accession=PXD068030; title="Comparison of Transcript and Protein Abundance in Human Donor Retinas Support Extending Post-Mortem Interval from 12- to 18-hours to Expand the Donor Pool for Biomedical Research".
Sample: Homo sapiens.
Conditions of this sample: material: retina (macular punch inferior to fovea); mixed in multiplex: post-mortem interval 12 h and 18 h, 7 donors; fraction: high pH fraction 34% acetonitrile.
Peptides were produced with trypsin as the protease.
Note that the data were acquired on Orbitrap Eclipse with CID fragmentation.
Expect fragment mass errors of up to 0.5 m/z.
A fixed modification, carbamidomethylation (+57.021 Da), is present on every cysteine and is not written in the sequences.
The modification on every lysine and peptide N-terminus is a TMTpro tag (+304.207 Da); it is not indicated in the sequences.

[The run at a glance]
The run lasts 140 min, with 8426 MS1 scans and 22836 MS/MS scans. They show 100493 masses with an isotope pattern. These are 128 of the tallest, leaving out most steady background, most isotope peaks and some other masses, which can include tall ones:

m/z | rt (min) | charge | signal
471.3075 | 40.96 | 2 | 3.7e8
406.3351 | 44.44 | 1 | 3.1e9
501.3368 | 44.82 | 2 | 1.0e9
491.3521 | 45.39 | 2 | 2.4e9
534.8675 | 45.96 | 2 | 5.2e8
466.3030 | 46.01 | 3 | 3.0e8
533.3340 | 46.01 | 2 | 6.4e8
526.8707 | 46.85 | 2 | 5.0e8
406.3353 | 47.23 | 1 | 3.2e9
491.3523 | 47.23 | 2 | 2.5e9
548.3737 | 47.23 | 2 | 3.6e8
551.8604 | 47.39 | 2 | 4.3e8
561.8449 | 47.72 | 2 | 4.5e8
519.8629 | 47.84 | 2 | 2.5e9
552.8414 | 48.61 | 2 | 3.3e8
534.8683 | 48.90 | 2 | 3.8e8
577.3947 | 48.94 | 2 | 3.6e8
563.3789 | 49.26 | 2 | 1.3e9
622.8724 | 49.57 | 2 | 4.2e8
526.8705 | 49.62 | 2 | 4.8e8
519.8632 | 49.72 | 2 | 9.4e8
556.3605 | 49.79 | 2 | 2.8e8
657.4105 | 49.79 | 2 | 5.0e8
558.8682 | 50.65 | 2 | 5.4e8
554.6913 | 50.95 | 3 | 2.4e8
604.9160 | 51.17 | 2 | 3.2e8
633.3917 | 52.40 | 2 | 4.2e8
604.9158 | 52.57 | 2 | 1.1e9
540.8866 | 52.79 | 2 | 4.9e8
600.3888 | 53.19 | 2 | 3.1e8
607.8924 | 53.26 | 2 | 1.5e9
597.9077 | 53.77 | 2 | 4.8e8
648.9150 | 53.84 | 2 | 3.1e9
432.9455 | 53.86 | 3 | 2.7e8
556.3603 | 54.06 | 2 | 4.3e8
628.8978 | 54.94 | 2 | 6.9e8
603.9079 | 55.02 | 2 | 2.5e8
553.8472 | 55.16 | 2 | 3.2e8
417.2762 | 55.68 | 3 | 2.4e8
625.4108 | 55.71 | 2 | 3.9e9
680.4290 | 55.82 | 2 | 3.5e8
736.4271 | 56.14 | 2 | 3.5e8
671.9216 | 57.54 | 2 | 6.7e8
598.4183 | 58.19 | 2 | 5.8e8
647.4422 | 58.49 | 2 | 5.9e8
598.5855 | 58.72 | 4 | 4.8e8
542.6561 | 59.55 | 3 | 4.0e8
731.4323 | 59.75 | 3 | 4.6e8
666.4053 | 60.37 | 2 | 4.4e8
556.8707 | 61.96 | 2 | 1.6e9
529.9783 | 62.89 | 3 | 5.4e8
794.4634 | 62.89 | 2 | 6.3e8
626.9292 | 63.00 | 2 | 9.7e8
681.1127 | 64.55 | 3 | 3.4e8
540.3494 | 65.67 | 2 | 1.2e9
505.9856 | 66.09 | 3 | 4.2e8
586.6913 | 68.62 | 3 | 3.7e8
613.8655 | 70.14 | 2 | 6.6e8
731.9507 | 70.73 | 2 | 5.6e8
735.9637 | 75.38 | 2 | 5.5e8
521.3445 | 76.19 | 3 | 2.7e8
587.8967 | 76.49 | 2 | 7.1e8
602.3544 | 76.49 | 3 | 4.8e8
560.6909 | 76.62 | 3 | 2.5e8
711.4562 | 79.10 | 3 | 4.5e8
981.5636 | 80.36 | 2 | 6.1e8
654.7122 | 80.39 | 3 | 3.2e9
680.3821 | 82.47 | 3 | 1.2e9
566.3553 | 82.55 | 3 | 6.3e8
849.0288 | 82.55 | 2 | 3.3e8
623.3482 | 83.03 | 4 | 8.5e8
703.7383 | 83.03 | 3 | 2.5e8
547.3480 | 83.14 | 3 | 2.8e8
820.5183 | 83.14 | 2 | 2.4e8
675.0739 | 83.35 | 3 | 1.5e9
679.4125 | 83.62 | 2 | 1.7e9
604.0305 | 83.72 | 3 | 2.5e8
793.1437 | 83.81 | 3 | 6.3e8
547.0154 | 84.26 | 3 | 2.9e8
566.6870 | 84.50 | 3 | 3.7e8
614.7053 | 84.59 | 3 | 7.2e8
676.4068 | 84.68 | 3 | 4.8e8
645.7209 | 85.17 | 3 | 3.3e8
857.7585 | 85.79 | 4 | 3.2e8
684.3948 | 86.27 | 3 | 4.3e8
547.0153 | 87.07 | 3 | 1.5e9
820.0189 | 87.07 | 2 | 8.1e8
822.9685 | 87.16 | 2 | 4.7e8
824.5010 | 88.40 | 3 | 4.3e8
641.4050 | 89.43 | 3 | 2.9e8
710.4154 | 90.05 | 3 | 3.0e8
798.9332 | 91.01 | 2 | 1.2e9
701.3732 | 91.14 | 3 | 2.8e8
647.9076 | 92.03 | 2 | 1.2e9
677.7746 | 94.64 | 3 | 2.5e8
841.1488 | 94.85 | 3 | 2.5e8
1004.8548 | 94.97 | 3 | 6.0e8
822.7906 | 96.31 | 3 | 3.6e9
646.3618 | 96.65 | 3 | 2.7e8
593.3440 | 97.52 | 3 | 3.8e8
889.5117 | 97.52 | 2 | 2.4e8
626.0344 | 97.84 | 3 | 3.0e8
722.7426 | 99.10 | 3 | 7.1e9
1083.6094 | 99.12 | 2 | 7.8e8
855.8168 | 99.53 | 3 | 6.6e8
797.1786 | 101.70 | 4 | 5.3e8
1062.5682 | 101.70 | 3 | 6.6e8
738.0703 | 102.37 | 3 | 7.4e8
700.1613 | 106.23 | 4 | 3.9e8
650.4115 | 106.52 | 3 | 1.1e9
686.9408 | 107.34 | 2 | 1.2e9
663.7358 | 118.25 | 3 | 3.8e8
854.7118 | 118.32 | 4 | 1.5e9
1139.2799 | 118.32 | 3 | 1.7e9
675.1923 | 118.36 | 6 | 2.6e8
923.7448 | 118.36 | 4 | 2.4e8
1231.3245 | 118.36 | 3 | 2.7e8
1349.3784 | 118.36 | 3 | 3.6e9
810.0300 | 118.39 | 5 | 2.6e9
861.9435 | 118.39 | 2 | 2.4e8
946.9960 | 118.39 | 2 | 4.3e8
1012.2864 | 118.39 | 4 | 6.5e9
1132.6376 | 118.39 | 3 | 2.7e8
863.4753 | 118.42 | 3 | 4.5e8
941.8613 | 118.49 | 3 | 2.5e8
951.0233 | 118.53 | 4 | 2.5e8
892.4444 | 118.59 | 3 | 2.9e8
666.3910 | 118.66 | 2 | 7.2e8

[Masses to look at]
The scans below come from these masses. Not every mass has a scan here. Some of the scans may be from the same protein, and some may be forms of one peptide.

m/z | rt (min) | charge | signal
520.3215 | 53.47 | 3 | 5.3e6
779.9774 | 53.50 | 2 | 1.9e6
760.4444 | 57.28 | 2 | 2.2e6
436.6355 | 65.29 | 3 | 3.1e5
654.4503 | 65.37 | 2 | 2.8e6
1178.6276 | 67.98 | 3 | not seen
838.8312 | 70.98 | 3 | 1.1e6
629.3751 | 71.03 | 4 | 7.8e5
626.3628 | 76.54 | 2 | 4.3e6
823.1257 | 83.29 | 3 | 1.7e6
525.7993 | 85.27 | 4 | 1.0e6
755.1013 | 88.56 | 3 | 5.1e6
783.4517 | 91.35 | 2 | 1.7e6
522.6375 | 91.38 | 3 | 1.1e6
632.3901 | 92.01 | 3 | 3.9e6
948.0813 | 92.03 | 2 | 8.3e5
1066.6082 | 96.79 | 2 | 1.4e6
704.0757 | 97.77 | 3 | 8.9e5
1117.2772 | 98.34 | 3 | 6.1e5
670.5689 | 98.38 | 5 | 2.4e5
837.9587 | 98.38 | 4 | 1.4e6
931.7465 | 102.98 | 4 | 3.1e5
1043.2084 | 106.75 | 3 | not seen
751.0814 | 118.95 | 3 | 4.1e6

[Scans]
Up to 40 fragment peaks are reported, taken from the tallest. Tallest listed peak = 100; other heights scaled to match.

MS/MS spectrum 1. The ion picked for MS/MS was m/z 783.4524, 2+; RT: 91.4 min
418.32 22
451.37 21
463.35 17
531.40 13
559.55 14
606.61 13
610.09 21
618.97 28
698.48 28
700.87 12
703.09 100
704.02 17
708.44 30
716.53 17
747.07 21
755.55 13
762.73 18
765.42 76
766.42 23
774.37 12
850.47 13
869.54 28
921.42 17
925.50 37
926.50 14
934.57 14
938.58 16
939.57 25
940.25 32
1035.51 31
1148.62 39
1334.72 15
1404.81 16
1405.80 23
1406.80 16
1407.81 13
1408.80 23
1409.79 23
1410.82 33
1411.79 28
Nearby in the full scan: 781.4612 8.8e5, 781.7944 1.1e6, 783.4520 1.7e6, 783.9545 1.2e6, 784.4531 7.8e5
Candidate sequences:
1) LINAFASLAEGR [confident]
From: LisH domain-containing protein ARMC9 (ARMC9, Q7Z3E5)
Ions assigned:
b1: 418.32
b2: 531.40
b4-H2O: 698.48
b4: 716.53
parent-H2O++: 774.37
y8: 850.47
y9: 921.42
b6: 934.57
y10: 1035.51
y11: 1148.62
b10: 1334.72

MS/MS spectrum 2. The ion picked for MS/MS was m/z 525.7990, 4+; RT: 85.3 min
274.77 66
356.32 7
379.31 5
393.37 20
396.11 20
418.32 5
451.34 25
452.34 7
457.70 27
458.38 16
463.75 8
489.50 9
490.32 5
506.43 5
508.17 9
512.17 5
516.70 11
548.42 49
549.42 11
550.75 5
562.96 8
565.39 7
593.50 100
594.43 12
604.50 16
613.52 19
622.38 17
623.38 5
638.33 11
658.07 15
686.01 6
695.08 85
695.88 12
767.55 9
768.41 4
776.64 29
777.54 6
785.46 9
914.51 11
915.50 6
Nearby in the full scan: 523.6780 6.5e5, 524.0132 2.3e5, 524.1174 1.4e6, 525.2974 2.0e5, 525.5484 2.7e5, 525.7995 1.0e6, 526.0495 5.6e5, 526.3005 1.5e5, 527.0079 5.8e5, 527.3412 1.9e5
Candidate sequences:
1) LFGYEPTIYYPK as its M+1 isotope [confident]
From: NAD(P)H-hydrate epimerase (NAXE, Q8NCW5)
Ions assigned:
y2++: 274.77
y3++: 356.32
b4++: 393.37
b1: 418.32
y1: 451.34
y1 isotope: 452.34
b6++: 506.43
y2: 548.42
y2 isotope: 549.42
b2: 565.39
y7++: 593.50
b8-H2O++ or b3-H2O: 604.50
b8++: 613.52
b3: 622.38
b3 isotope: 623.38
y8++: 658.07
b9-H2O++: 686.01
b9++: 695.08
b10-H2O++ or b4-H2O: 767.55
b10++: 776.64
b4: 785.46
b5: 914.51
b5 isotope: 915.50

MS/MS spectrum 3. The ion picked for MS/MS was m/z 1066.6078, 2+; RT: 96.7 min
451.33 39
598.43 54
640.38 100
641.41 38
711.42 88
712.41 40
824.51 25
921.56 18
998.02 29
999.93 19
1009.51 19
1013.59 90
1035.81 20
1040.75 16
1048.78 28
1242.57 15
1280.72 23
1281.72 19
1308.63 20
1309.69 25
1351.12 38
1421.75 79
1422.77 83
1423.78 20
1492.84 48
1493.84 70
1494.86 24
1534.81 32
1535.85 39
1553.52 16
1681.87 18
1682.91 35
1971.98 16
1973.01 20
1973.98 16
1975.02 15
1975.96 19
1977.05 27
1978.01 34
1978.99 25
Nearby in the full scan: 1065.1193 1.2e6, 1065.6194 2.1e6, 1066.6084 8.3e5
Candidate sequences:
1) GYDAPLCNLLLFK [confident]
From: Long-chain-fatty-acid--CoA ligase 4 (ACSL4, O60488)
Ions assigned:
y1: 451.33
y2: 598.43
b3: 640.38
b3 isotope: 641.41
y3 or b4: 711.42
y4: 824.51
b6: 921.56
a9: 1280.72
b9: 1308.63
y9 or b10: 1421.75
y10: 1492.84
b11: 1534.81
b12: 1681.87

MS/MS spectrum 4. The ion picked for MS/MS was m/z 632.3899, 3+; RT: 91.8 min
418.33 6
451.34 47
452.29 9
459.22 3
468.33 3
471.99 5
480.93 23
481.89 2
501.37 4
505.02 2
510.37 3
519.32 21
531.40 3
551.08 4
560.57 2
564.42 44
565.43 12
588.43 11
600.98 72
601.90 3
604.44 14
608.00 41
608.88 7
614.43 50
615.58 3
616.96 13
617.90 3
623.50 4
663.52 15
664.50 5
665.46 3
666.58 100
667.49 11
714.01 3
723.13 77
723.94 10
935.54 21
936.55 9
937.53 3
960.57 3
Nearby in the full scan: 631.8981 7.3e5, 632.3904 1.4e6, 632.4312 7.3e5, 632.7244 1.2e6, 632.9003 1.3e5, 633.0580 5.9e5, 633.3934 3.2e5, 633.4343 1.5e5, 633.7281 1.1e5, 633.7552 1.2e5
Candidate sequences:
1) ALDMSLPSLVLK [fairly confident]
From: Tyrosine-protein phosphatase non-receptor type 13 (PTPN13, Q12923)
Ions assigned:
y1: 451.34
y1 isotope: 452.29
b6++: 468.33
y6++: 480.93
y2: 564.42
y2 isotope: 565.43
b3: 604.44
b9-H2O++: 608.00
b9++: 616.96
y3: 663.52
y3 isotope: 664.50
b10++: 666.58
b11-H2O++: 714.01
b11++: 723.13
b6: 935.54
b6 isotope: 936.55
y6: 960.57

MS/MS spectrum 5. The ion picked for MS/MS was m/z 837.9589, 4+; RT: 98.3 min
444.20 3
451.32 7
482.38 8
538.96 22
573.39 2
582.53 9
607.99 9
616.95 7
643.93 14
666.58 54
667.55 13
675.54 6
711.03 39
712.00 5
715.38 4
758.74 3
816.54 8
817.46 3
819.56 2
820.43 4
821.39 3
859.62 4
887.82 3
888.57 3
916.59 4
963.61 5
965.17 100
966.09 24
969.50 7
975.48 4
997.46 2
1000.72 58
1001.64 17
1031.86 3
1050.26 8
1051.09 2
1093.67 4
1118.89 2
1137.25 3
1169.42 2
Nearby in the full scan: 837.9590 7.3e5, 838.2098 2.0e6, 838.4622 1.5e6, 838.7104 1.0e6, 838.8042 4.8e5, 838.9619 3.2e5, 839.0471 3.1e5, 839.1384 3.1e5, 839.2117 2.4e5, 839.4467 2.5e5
Candidate sequences:
1) LDLGIFISSVAPGGPADLDGCLKPGDR [fairly confident]
From: Tyrosine-protein phosphatase non-receptor type 13 (PTPN13, Q12923)
Ions assigned:
y4: 444.20
b6++: 482.38
b7++: 538.96
b8++: 582.53
y16+++: 643.93
b11++: 711.03
b5 or b14++: 816.54
y15++: 916.59
b6: 963.61
y16++: 965.17
y17++: 1000.72
y18++: 1050.26
y19++: 1093.67
y20++: 1137.25

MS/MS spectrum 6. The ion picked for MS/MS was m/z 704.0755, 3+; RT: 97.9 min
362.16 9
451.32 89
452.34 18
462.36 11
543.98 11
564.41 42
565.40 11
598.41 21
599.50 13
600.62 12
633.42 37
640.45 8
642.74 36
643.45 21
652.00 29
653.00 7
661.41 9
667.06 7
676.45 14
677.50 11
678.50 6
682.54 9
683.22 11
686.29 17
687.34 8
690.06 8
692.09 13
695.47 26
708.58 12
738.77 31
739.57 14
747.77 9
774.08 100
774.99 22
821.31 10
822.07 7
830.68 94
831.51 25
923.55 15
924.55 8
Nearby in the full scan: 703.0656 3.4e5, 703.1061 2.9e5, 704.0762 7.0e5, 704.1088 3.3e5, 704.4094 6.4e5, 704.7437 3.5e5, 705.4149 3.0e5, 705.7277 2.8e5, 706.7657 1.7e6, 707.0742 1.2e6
Candidate sequences:
1) FTTGLVYDTLMLK [confident]
From: Histone deacetylase 4 (HDAC4, P56524)
Ions assigned:
y1: 451.32
b6++: 462.36
b7++: 543.98
y2: 564.41
y2 isotope: 565.40
b9++: 652.00
y3: 695.47
b10++: 708.58
b11++: 774.08
b12++: 830.68
b6: 923.55
b6 isotope: 924.55

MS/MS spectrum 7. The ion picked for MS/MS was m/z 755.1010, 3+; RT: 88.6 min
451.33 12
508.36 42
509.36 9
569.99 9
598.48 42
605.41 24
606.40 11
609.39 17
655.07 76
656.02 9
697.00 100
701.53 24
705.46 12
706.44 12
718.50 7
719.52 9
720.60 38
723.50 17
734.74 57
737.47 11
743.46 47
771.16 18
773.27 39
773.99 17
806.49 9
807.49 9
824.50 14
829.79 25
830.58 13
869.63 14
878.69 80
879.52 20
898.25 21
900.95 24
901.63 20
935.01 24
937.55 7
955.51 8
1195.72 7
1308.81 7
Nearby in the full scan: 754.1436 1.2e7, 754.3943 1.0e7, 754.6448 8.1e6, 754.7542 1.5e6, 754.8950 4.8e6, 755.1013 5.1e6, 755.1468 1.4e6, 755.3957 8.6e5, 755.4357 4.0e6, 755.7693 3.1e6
Candidate sequences:
1) LLTTEYLGIMTNTGK [confident]
From: LisH domain-containing protein ARMC9 (ARMC9, Q7Z3E5)
Ions assigned:
y1: 451.33
y2: 508.36
y2 isotope: 509.36
b7++: 569.99
b8++: 598.48
y3: 609.39
b9++: 655.07
y10++: 701.53
y4-H2O or a4: 705.46
b10++: 720.60
y4: 723.50
b11++: 771.16
y5-H2O: 806.49
y5-NH3 or y12-H2O++: 807.49
y5: 824.50
b13-H2O++: 869.63
b13++: 878.69
b14-H2O++: 898.25
y6-H2O: 937.55
y6: 955.51
b8: 1195.72
b9: 1308.81

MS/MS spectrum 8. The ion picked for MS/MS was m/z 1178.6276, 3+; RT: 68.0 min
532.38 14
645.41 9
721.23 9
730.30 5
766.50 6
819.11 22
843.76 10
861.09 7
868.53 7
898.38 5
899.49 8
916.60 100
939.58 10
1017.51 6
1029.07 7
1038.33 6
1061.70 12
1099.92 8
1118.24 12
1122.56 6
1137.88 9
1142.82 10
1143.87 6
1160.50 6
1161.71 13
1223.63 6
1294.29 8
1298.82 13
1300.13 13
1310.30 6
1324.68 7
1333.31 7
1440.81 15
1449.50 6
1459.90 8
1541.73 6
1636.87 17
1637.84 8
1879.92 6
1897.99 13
Candidate sequences:
1) VLAALAASSGSSSASSSSAPVAASSGQATTQSK as its M+1 isotope [fairly confident]
From: E3 ubiquitin-protein ligase UBR4 (UBR4, Q5T4S7)
Ions assigned:
y12++: 721.23
y14++: 819.11
b6: 843.76
b17-H2O++: 861.09
y5: 868.53
y6: 939.58
b21-H2O++: 1038.33
b23++: 1118.24
b24++: 1161.71
y10: 1298.82
y26++: 1310.30
b28++: 1333.31
y12: 1440.81
b14-H2O: 1459.90
b32++: 1541.73
y14: 1636.87
y14 isotope: 1637.84

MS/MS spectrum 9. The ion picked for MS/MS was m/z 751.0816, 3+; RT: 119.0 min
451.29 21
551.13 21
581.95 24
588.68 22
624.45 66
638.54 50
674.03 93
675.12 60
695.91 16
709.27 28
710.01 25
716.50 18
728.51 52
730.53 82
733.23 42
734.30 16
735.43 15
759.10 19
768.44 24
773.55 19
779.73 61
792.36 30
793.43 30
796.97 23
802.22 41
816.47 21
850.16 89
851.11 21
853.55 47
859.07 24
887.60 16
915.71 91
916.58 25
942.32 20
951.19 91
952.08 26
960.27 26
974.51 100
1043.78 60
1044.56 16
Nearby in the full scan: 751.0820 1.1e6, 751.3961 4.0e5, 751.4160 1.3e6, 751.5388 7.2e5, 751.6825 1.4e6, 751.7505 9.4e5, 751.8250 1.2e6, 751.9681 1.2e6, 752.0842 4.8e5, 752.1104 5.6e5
Candidate sequences:
1) LDWATAEALALGSLLAQGF [tentative]
From: 2-oxoadipate dehydrogenase complex component E1 (DHTKD1, Q96HY7), if the peptide is right
Ions assigned:
b9++: 638.54
b10++: 674.03
b11++: 730.53
b12++: 759.10
y8: 792.36
b13++: 802.22
b14-H2O++: 850.16
b14++: 859.07
b15++: 915.71
b16-H2O++: 942.32
b16++: 951.19
b18++: 1043.78

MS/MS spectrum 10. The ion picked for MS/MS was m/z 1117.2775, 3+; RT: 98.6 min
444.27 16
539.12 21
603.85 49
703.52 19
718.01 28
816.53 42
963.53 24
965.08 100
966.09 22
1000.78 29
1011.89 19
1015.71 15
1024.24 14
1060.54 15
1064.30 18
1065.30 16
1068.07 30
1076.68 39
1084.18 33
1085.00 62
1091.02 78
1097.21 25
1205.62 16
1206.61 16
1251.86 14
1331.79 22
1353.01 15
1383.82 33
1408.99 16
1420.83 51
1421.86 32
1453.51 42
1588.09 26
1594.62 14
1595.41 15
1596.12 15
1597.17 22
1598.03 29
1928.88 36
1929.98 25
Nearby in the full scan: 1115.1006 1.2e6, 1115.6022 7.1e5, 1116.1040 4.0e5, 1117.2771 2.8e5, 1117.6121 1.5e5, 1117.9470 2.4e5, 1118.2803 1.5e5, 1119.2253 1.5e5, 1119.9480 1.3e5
Candidate sequences:
1) LDLGIFISSVAPGGPADLDGCLKPGDR as its M+1 isotope [fairly confident]
From: Tyrosine-protein phosphatase non-receptor type 13 (PTPN13, Q12923)
Ions assigned:
y4: 444.27
b7++: 539.12
y8++: 603.85
b4: 703.52
y10++: 718.01
b5 or b14++: 816.53
b6: 963.53
y16++: 965.08
y17++: 1000.78
b7: 1076.68
y8: 1206.61
b10-H2O: 1331.79
y25++: 1408.99
b11: 1420.83
b11 isotope: 1421.86
b23++: 1453.51
b26++: 1588.09
y16: 1928.88
y16 isotope: 1929.98

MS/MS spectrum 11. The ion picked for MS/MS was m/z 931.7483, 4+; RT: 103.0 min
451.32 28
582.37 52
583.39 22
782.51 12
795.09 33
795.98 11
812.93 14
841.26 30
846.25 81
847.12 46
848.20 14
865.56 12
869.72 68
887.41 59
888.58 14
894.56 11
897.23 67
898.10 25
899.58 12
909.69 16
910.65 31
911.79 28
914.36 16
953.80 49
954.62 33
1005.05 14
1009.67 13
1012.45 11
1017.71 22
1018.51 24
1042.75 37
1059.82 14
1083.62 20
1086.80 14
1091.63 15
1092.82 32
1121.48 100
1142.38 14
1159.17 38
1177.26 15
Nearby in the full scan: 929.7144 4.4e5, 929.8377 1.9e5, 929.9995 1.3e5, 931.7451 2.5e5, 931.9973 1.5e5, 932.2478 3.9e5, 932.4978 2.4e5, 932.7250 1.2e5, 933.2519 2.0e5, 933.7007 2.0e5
Candidate sequences:
1) IYM[+15.9949]ANVENTSYWLQPSLQPSSVISIMK [fairly confident]
From: E3 ubiquitin-protein ligase UBR4 (UBR4, Q5T4S7)
Ions assigned:
y1: 451.32
y2: 582.37
y2 isotope: 583.39
y4: 782.51
y13++: 846.25
b13++: 953.80
b6: 1012.45
b14++: 1017.71
y16++: 1059.82

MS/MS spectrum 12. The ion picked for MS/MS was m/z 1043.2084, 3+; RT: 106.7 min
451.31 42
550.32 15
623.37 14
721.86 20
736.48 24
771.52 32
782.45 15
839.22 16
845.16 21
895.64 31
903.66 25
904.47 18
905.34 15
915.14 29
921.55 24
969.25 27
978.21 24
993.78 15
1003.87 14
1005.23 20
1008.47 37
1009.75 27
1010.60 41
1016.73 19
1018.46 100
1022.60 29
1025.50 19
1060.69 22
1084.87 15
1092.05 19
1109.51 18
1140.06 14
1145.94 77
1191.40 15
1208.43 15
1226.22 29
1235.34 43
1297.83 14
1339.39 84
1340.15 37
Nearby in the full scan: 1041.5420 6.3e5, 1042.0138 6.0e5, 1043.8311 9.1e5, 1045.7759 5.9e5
Candidate sequences:
1) MFPSQGFTEIVFCAVTSNEQVK [fairly confident]
From: Histone acetyltransferase KAT2B (KAT2B, Q92831)
Ions assigned:
y1: 451.31
y2: 550.32
b11++: 771.52
b12++: 845.16
b5: 895.64
y5: 921.55
y6: 1008.47
b16++: 1060.69
y7: 1109.51
y8: 1208.43
b21++: 1339.39

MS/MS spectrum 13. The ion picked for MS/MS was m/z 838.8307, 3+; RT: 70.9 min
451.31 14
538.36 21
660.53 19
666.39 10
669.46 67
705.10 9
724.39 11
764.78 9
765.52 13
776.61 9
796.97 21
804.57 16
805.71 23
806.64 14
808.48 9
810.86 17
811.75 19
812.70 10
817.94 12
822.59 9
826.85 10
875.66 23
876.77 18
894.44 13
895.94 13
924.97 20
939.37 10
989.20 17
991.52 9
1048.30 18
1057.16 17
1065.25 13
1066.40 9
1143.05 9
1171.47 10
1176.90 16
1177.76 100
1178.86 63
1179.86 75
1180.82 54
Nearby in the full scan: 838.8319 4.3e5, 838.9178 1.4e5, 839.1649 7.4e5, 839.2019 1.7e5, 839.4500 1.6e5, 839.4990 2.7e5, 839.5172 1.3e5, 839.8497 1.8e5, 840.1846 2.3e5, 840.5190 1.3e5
Candidate sequences:
1) DLSAITKPWEVQSK [confident]
From: Rod cGMP-specific 3',5'-cyclic phosphodiesterase subunit beta (PDE6B, P35913)
Ions assigned:
y1: 451.31
y2: 538.36
b7-H2O++: 660.53
y3: 666.39
b7++: 669.46
y4: 765.52
b5: 804.57
y8++: 805.71
b10++: 875.66
y5: 894.44
b11++: 924.97
b12++: 989.20
y12++: 991.52
y13++: 1048.30
y7: 1177.76
y7 isotope: 1178.86

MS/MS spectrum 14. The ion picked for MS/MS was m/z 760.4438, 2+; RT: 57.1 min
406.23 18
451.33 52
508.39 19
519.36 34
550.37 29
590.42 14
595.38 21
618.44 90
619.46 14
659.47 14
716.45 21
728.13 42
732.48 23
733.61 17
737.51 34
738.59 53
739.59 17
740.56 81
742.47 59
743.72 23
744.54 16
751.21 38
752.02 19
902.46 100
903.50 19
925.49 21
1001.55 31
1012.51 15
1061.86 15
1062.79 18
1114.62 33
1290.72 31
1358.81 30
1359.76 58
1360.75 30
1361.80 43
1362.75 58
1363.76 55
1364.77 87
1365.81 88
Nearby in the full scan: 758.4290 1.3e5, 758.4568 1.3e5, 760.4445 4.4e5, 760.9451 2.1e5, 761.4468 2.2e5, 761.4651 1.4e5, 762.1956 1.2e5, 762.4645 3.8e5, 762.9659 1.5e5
Candidate sequences:
1) TLVFCSGK [confident]
From: 2-oxoadipate dehydrogenase complex component E1 (DHTKD1, Q96HY7)
Ions assigned:
b1: 406.23
y1: 451.33
y2: 508.39
b2: 519.36
a3: 590.42
y3: 595.38
b3: 618.44
b3 isotope: 619.46
parent-H2O++: 751.21
y5: 902.46
y5 isotope: 903.50
b5: 925.49
y6: 1001.55
b6: 1012.51
y7: 1114.62

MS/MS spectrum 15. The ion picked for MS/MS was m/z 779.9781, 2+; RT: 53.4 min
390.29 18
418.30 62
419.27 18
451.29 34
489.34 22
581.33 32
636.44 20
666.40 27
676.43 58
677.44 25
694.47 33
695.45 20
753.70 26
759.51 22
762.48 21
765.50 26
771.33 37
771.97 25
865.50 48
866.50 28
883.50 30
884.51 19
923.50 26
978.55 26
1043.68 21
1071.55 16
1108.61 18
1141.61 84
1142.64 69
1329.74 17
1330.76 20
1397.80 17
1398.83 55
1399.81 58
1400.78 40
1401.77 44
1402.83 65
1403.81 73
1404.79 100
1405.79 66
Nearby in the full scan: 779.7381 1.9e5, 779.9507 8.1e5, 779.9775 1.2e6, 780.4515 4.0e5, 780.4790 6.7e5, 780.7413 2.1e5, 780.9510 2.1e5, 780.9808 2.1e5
Candidate sequences:
1) LYLAQNTK [confident]
From: LisH domain-containing protein ARMC9 (ARMC9, Q7Z3E5)
Ions assigned:
a1: 390.29
b1: 418.30
b1 isotope: 419.27
y1: 451.29
b2: 581.33
y3 or a3: 666.40
b3-H2O: 676.43
b3-H2O isotope: 677.44
b3: 694.47
b4: 765.50
parent-H2O++: 771.33
y5: 865.50
y5 isotope: 866.50
y6: 978.55
b7: 1108.61
y7: 1141.61
y7 isotope: 1142.64

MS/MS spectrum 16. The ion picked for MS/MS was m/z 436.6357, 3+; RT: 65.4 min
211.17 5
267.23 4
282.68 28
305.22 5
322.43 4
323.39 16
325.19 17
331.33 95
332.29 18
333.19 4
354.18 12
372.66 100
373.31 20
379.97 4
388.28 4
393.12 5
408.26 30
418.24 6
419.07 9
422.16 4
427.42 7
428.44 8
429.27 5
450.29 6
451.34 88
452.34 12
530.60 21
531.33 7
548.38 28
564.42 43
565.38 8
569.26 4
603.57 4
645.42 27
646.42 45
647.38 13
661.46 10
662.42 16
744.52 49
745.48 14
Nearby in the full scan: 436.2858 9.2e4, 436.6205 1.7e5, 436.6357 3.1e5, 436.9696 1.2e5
Candidate sequences:
1) VAGLVLK [fairly confident]
From: LisH domain-containing protein ARMC9 (ARMC9, Q7Z3E5)
Ions assigned:
y2++: 282.68
b4++: 323.39
b5++: 372.66
y1: 451.34
y1 isotope: 452.34
y2: 564.42
y2 isotope: 565.38
b4: 645.42
y3-NH3: 646.42
y3-NH3 isotope: 647.38
b5: 744.52
b5 isotope: 745.48

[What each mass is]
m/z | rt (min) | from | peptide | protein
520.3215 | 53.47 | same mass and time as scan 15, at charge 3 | LYLAQNTK | ARMC9
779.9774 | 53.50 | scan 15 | LYLAQNTK | ARMC9
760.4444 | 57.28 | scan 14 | TLVFCSGK | DHTKD1
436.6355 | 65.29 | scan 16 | VAGLVLK | ARMC9
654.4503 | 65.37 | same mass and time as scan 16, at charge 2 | VAGLVLK | ARMC9
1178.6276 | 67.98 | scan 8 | VLAALAASSGSSSASSSSAPVAASSGQATTQSK as its M+1 isotope | UBR4
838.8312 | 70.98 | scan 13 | DLSAITKPWEVQSK | PDE6B
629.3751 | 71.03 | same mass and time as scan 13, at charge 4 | DLSAITKPWEVQSK | PDE6B
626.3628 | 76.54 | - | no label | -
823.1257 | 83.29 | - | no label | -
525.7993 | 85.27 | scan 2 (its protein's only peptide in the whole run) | LFGYEPTIYYPK as its M+1 isotope | NAXE (rests on one peptide)
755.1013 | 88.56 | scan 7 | LLTTEYLGIMTNTGK | ARMC9
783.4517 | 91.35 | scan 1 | LINAFASLAEGR | ARMC9
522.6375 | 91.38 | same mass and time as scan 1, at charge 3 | LINAFASLAEGR | ARMC9
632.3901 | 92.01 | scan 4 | ALDMSLPSLVLK | PTPN13
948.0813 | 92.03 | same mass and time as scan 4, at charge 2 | ALDMSLPSLVLK | PTPN13
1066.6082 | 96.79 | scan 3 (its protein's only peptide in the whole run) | GYDAPLCNLLLFK | ACSL4 (rests on one peptide)
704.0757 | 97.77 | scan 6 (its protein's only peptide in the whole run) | FTTGLVYDTLMLK | HDAC4 (rests on one peptide)
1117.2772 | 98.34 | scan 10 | LDLGIFISSVAPGGPADLDGCLKPGDR as its M+1 isotope | PTPN13
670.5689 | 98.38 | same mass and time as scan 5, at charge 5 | LDLGIFISSVAPGGPADLDGCLKPGDR | PTPN13
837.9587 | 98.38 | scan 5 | LDLGIFISSVAPGGPADLDGCLKPGDR | PTPN13
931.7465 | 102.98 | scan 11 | IYM[+15.9949]ANVENTSYWLQPSLQPSSVISIMK | UBR4
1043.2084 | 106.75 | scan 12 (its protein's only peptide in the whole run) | MFPSQGFTEIVFCAVTSNEQVK | KAT2B (rests on one peptide)
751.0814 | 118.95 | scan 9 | LDWATAEALALGSLLAQGF (uncertain) | DHTKD1, if the peptide is right

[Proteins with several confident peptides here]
- Scans 1, 7, 15 and 16: 4 peptides of LisH domain-containing protein ARMC9 (ARMC9, Q7Z3E5). These scans cover residues 394-413, 499-505 and 619-633 of its 818 residues.
- Scans 4, 5 and 10: 2 peptides of Tyrosine-protein phosphatase non-receptor type 13 (PTPN13, Q12923). These scans cover residues 1117-1143 and 1950-1961 of its 2485 residues.
- Scans 8 and 11: 2 peptides of E3 ubiquitin-protein ligase UBR4 (UBR4, Q5T4S7). These scans cover residues 2241-2267 and 3332-3364 of its 5183 residues.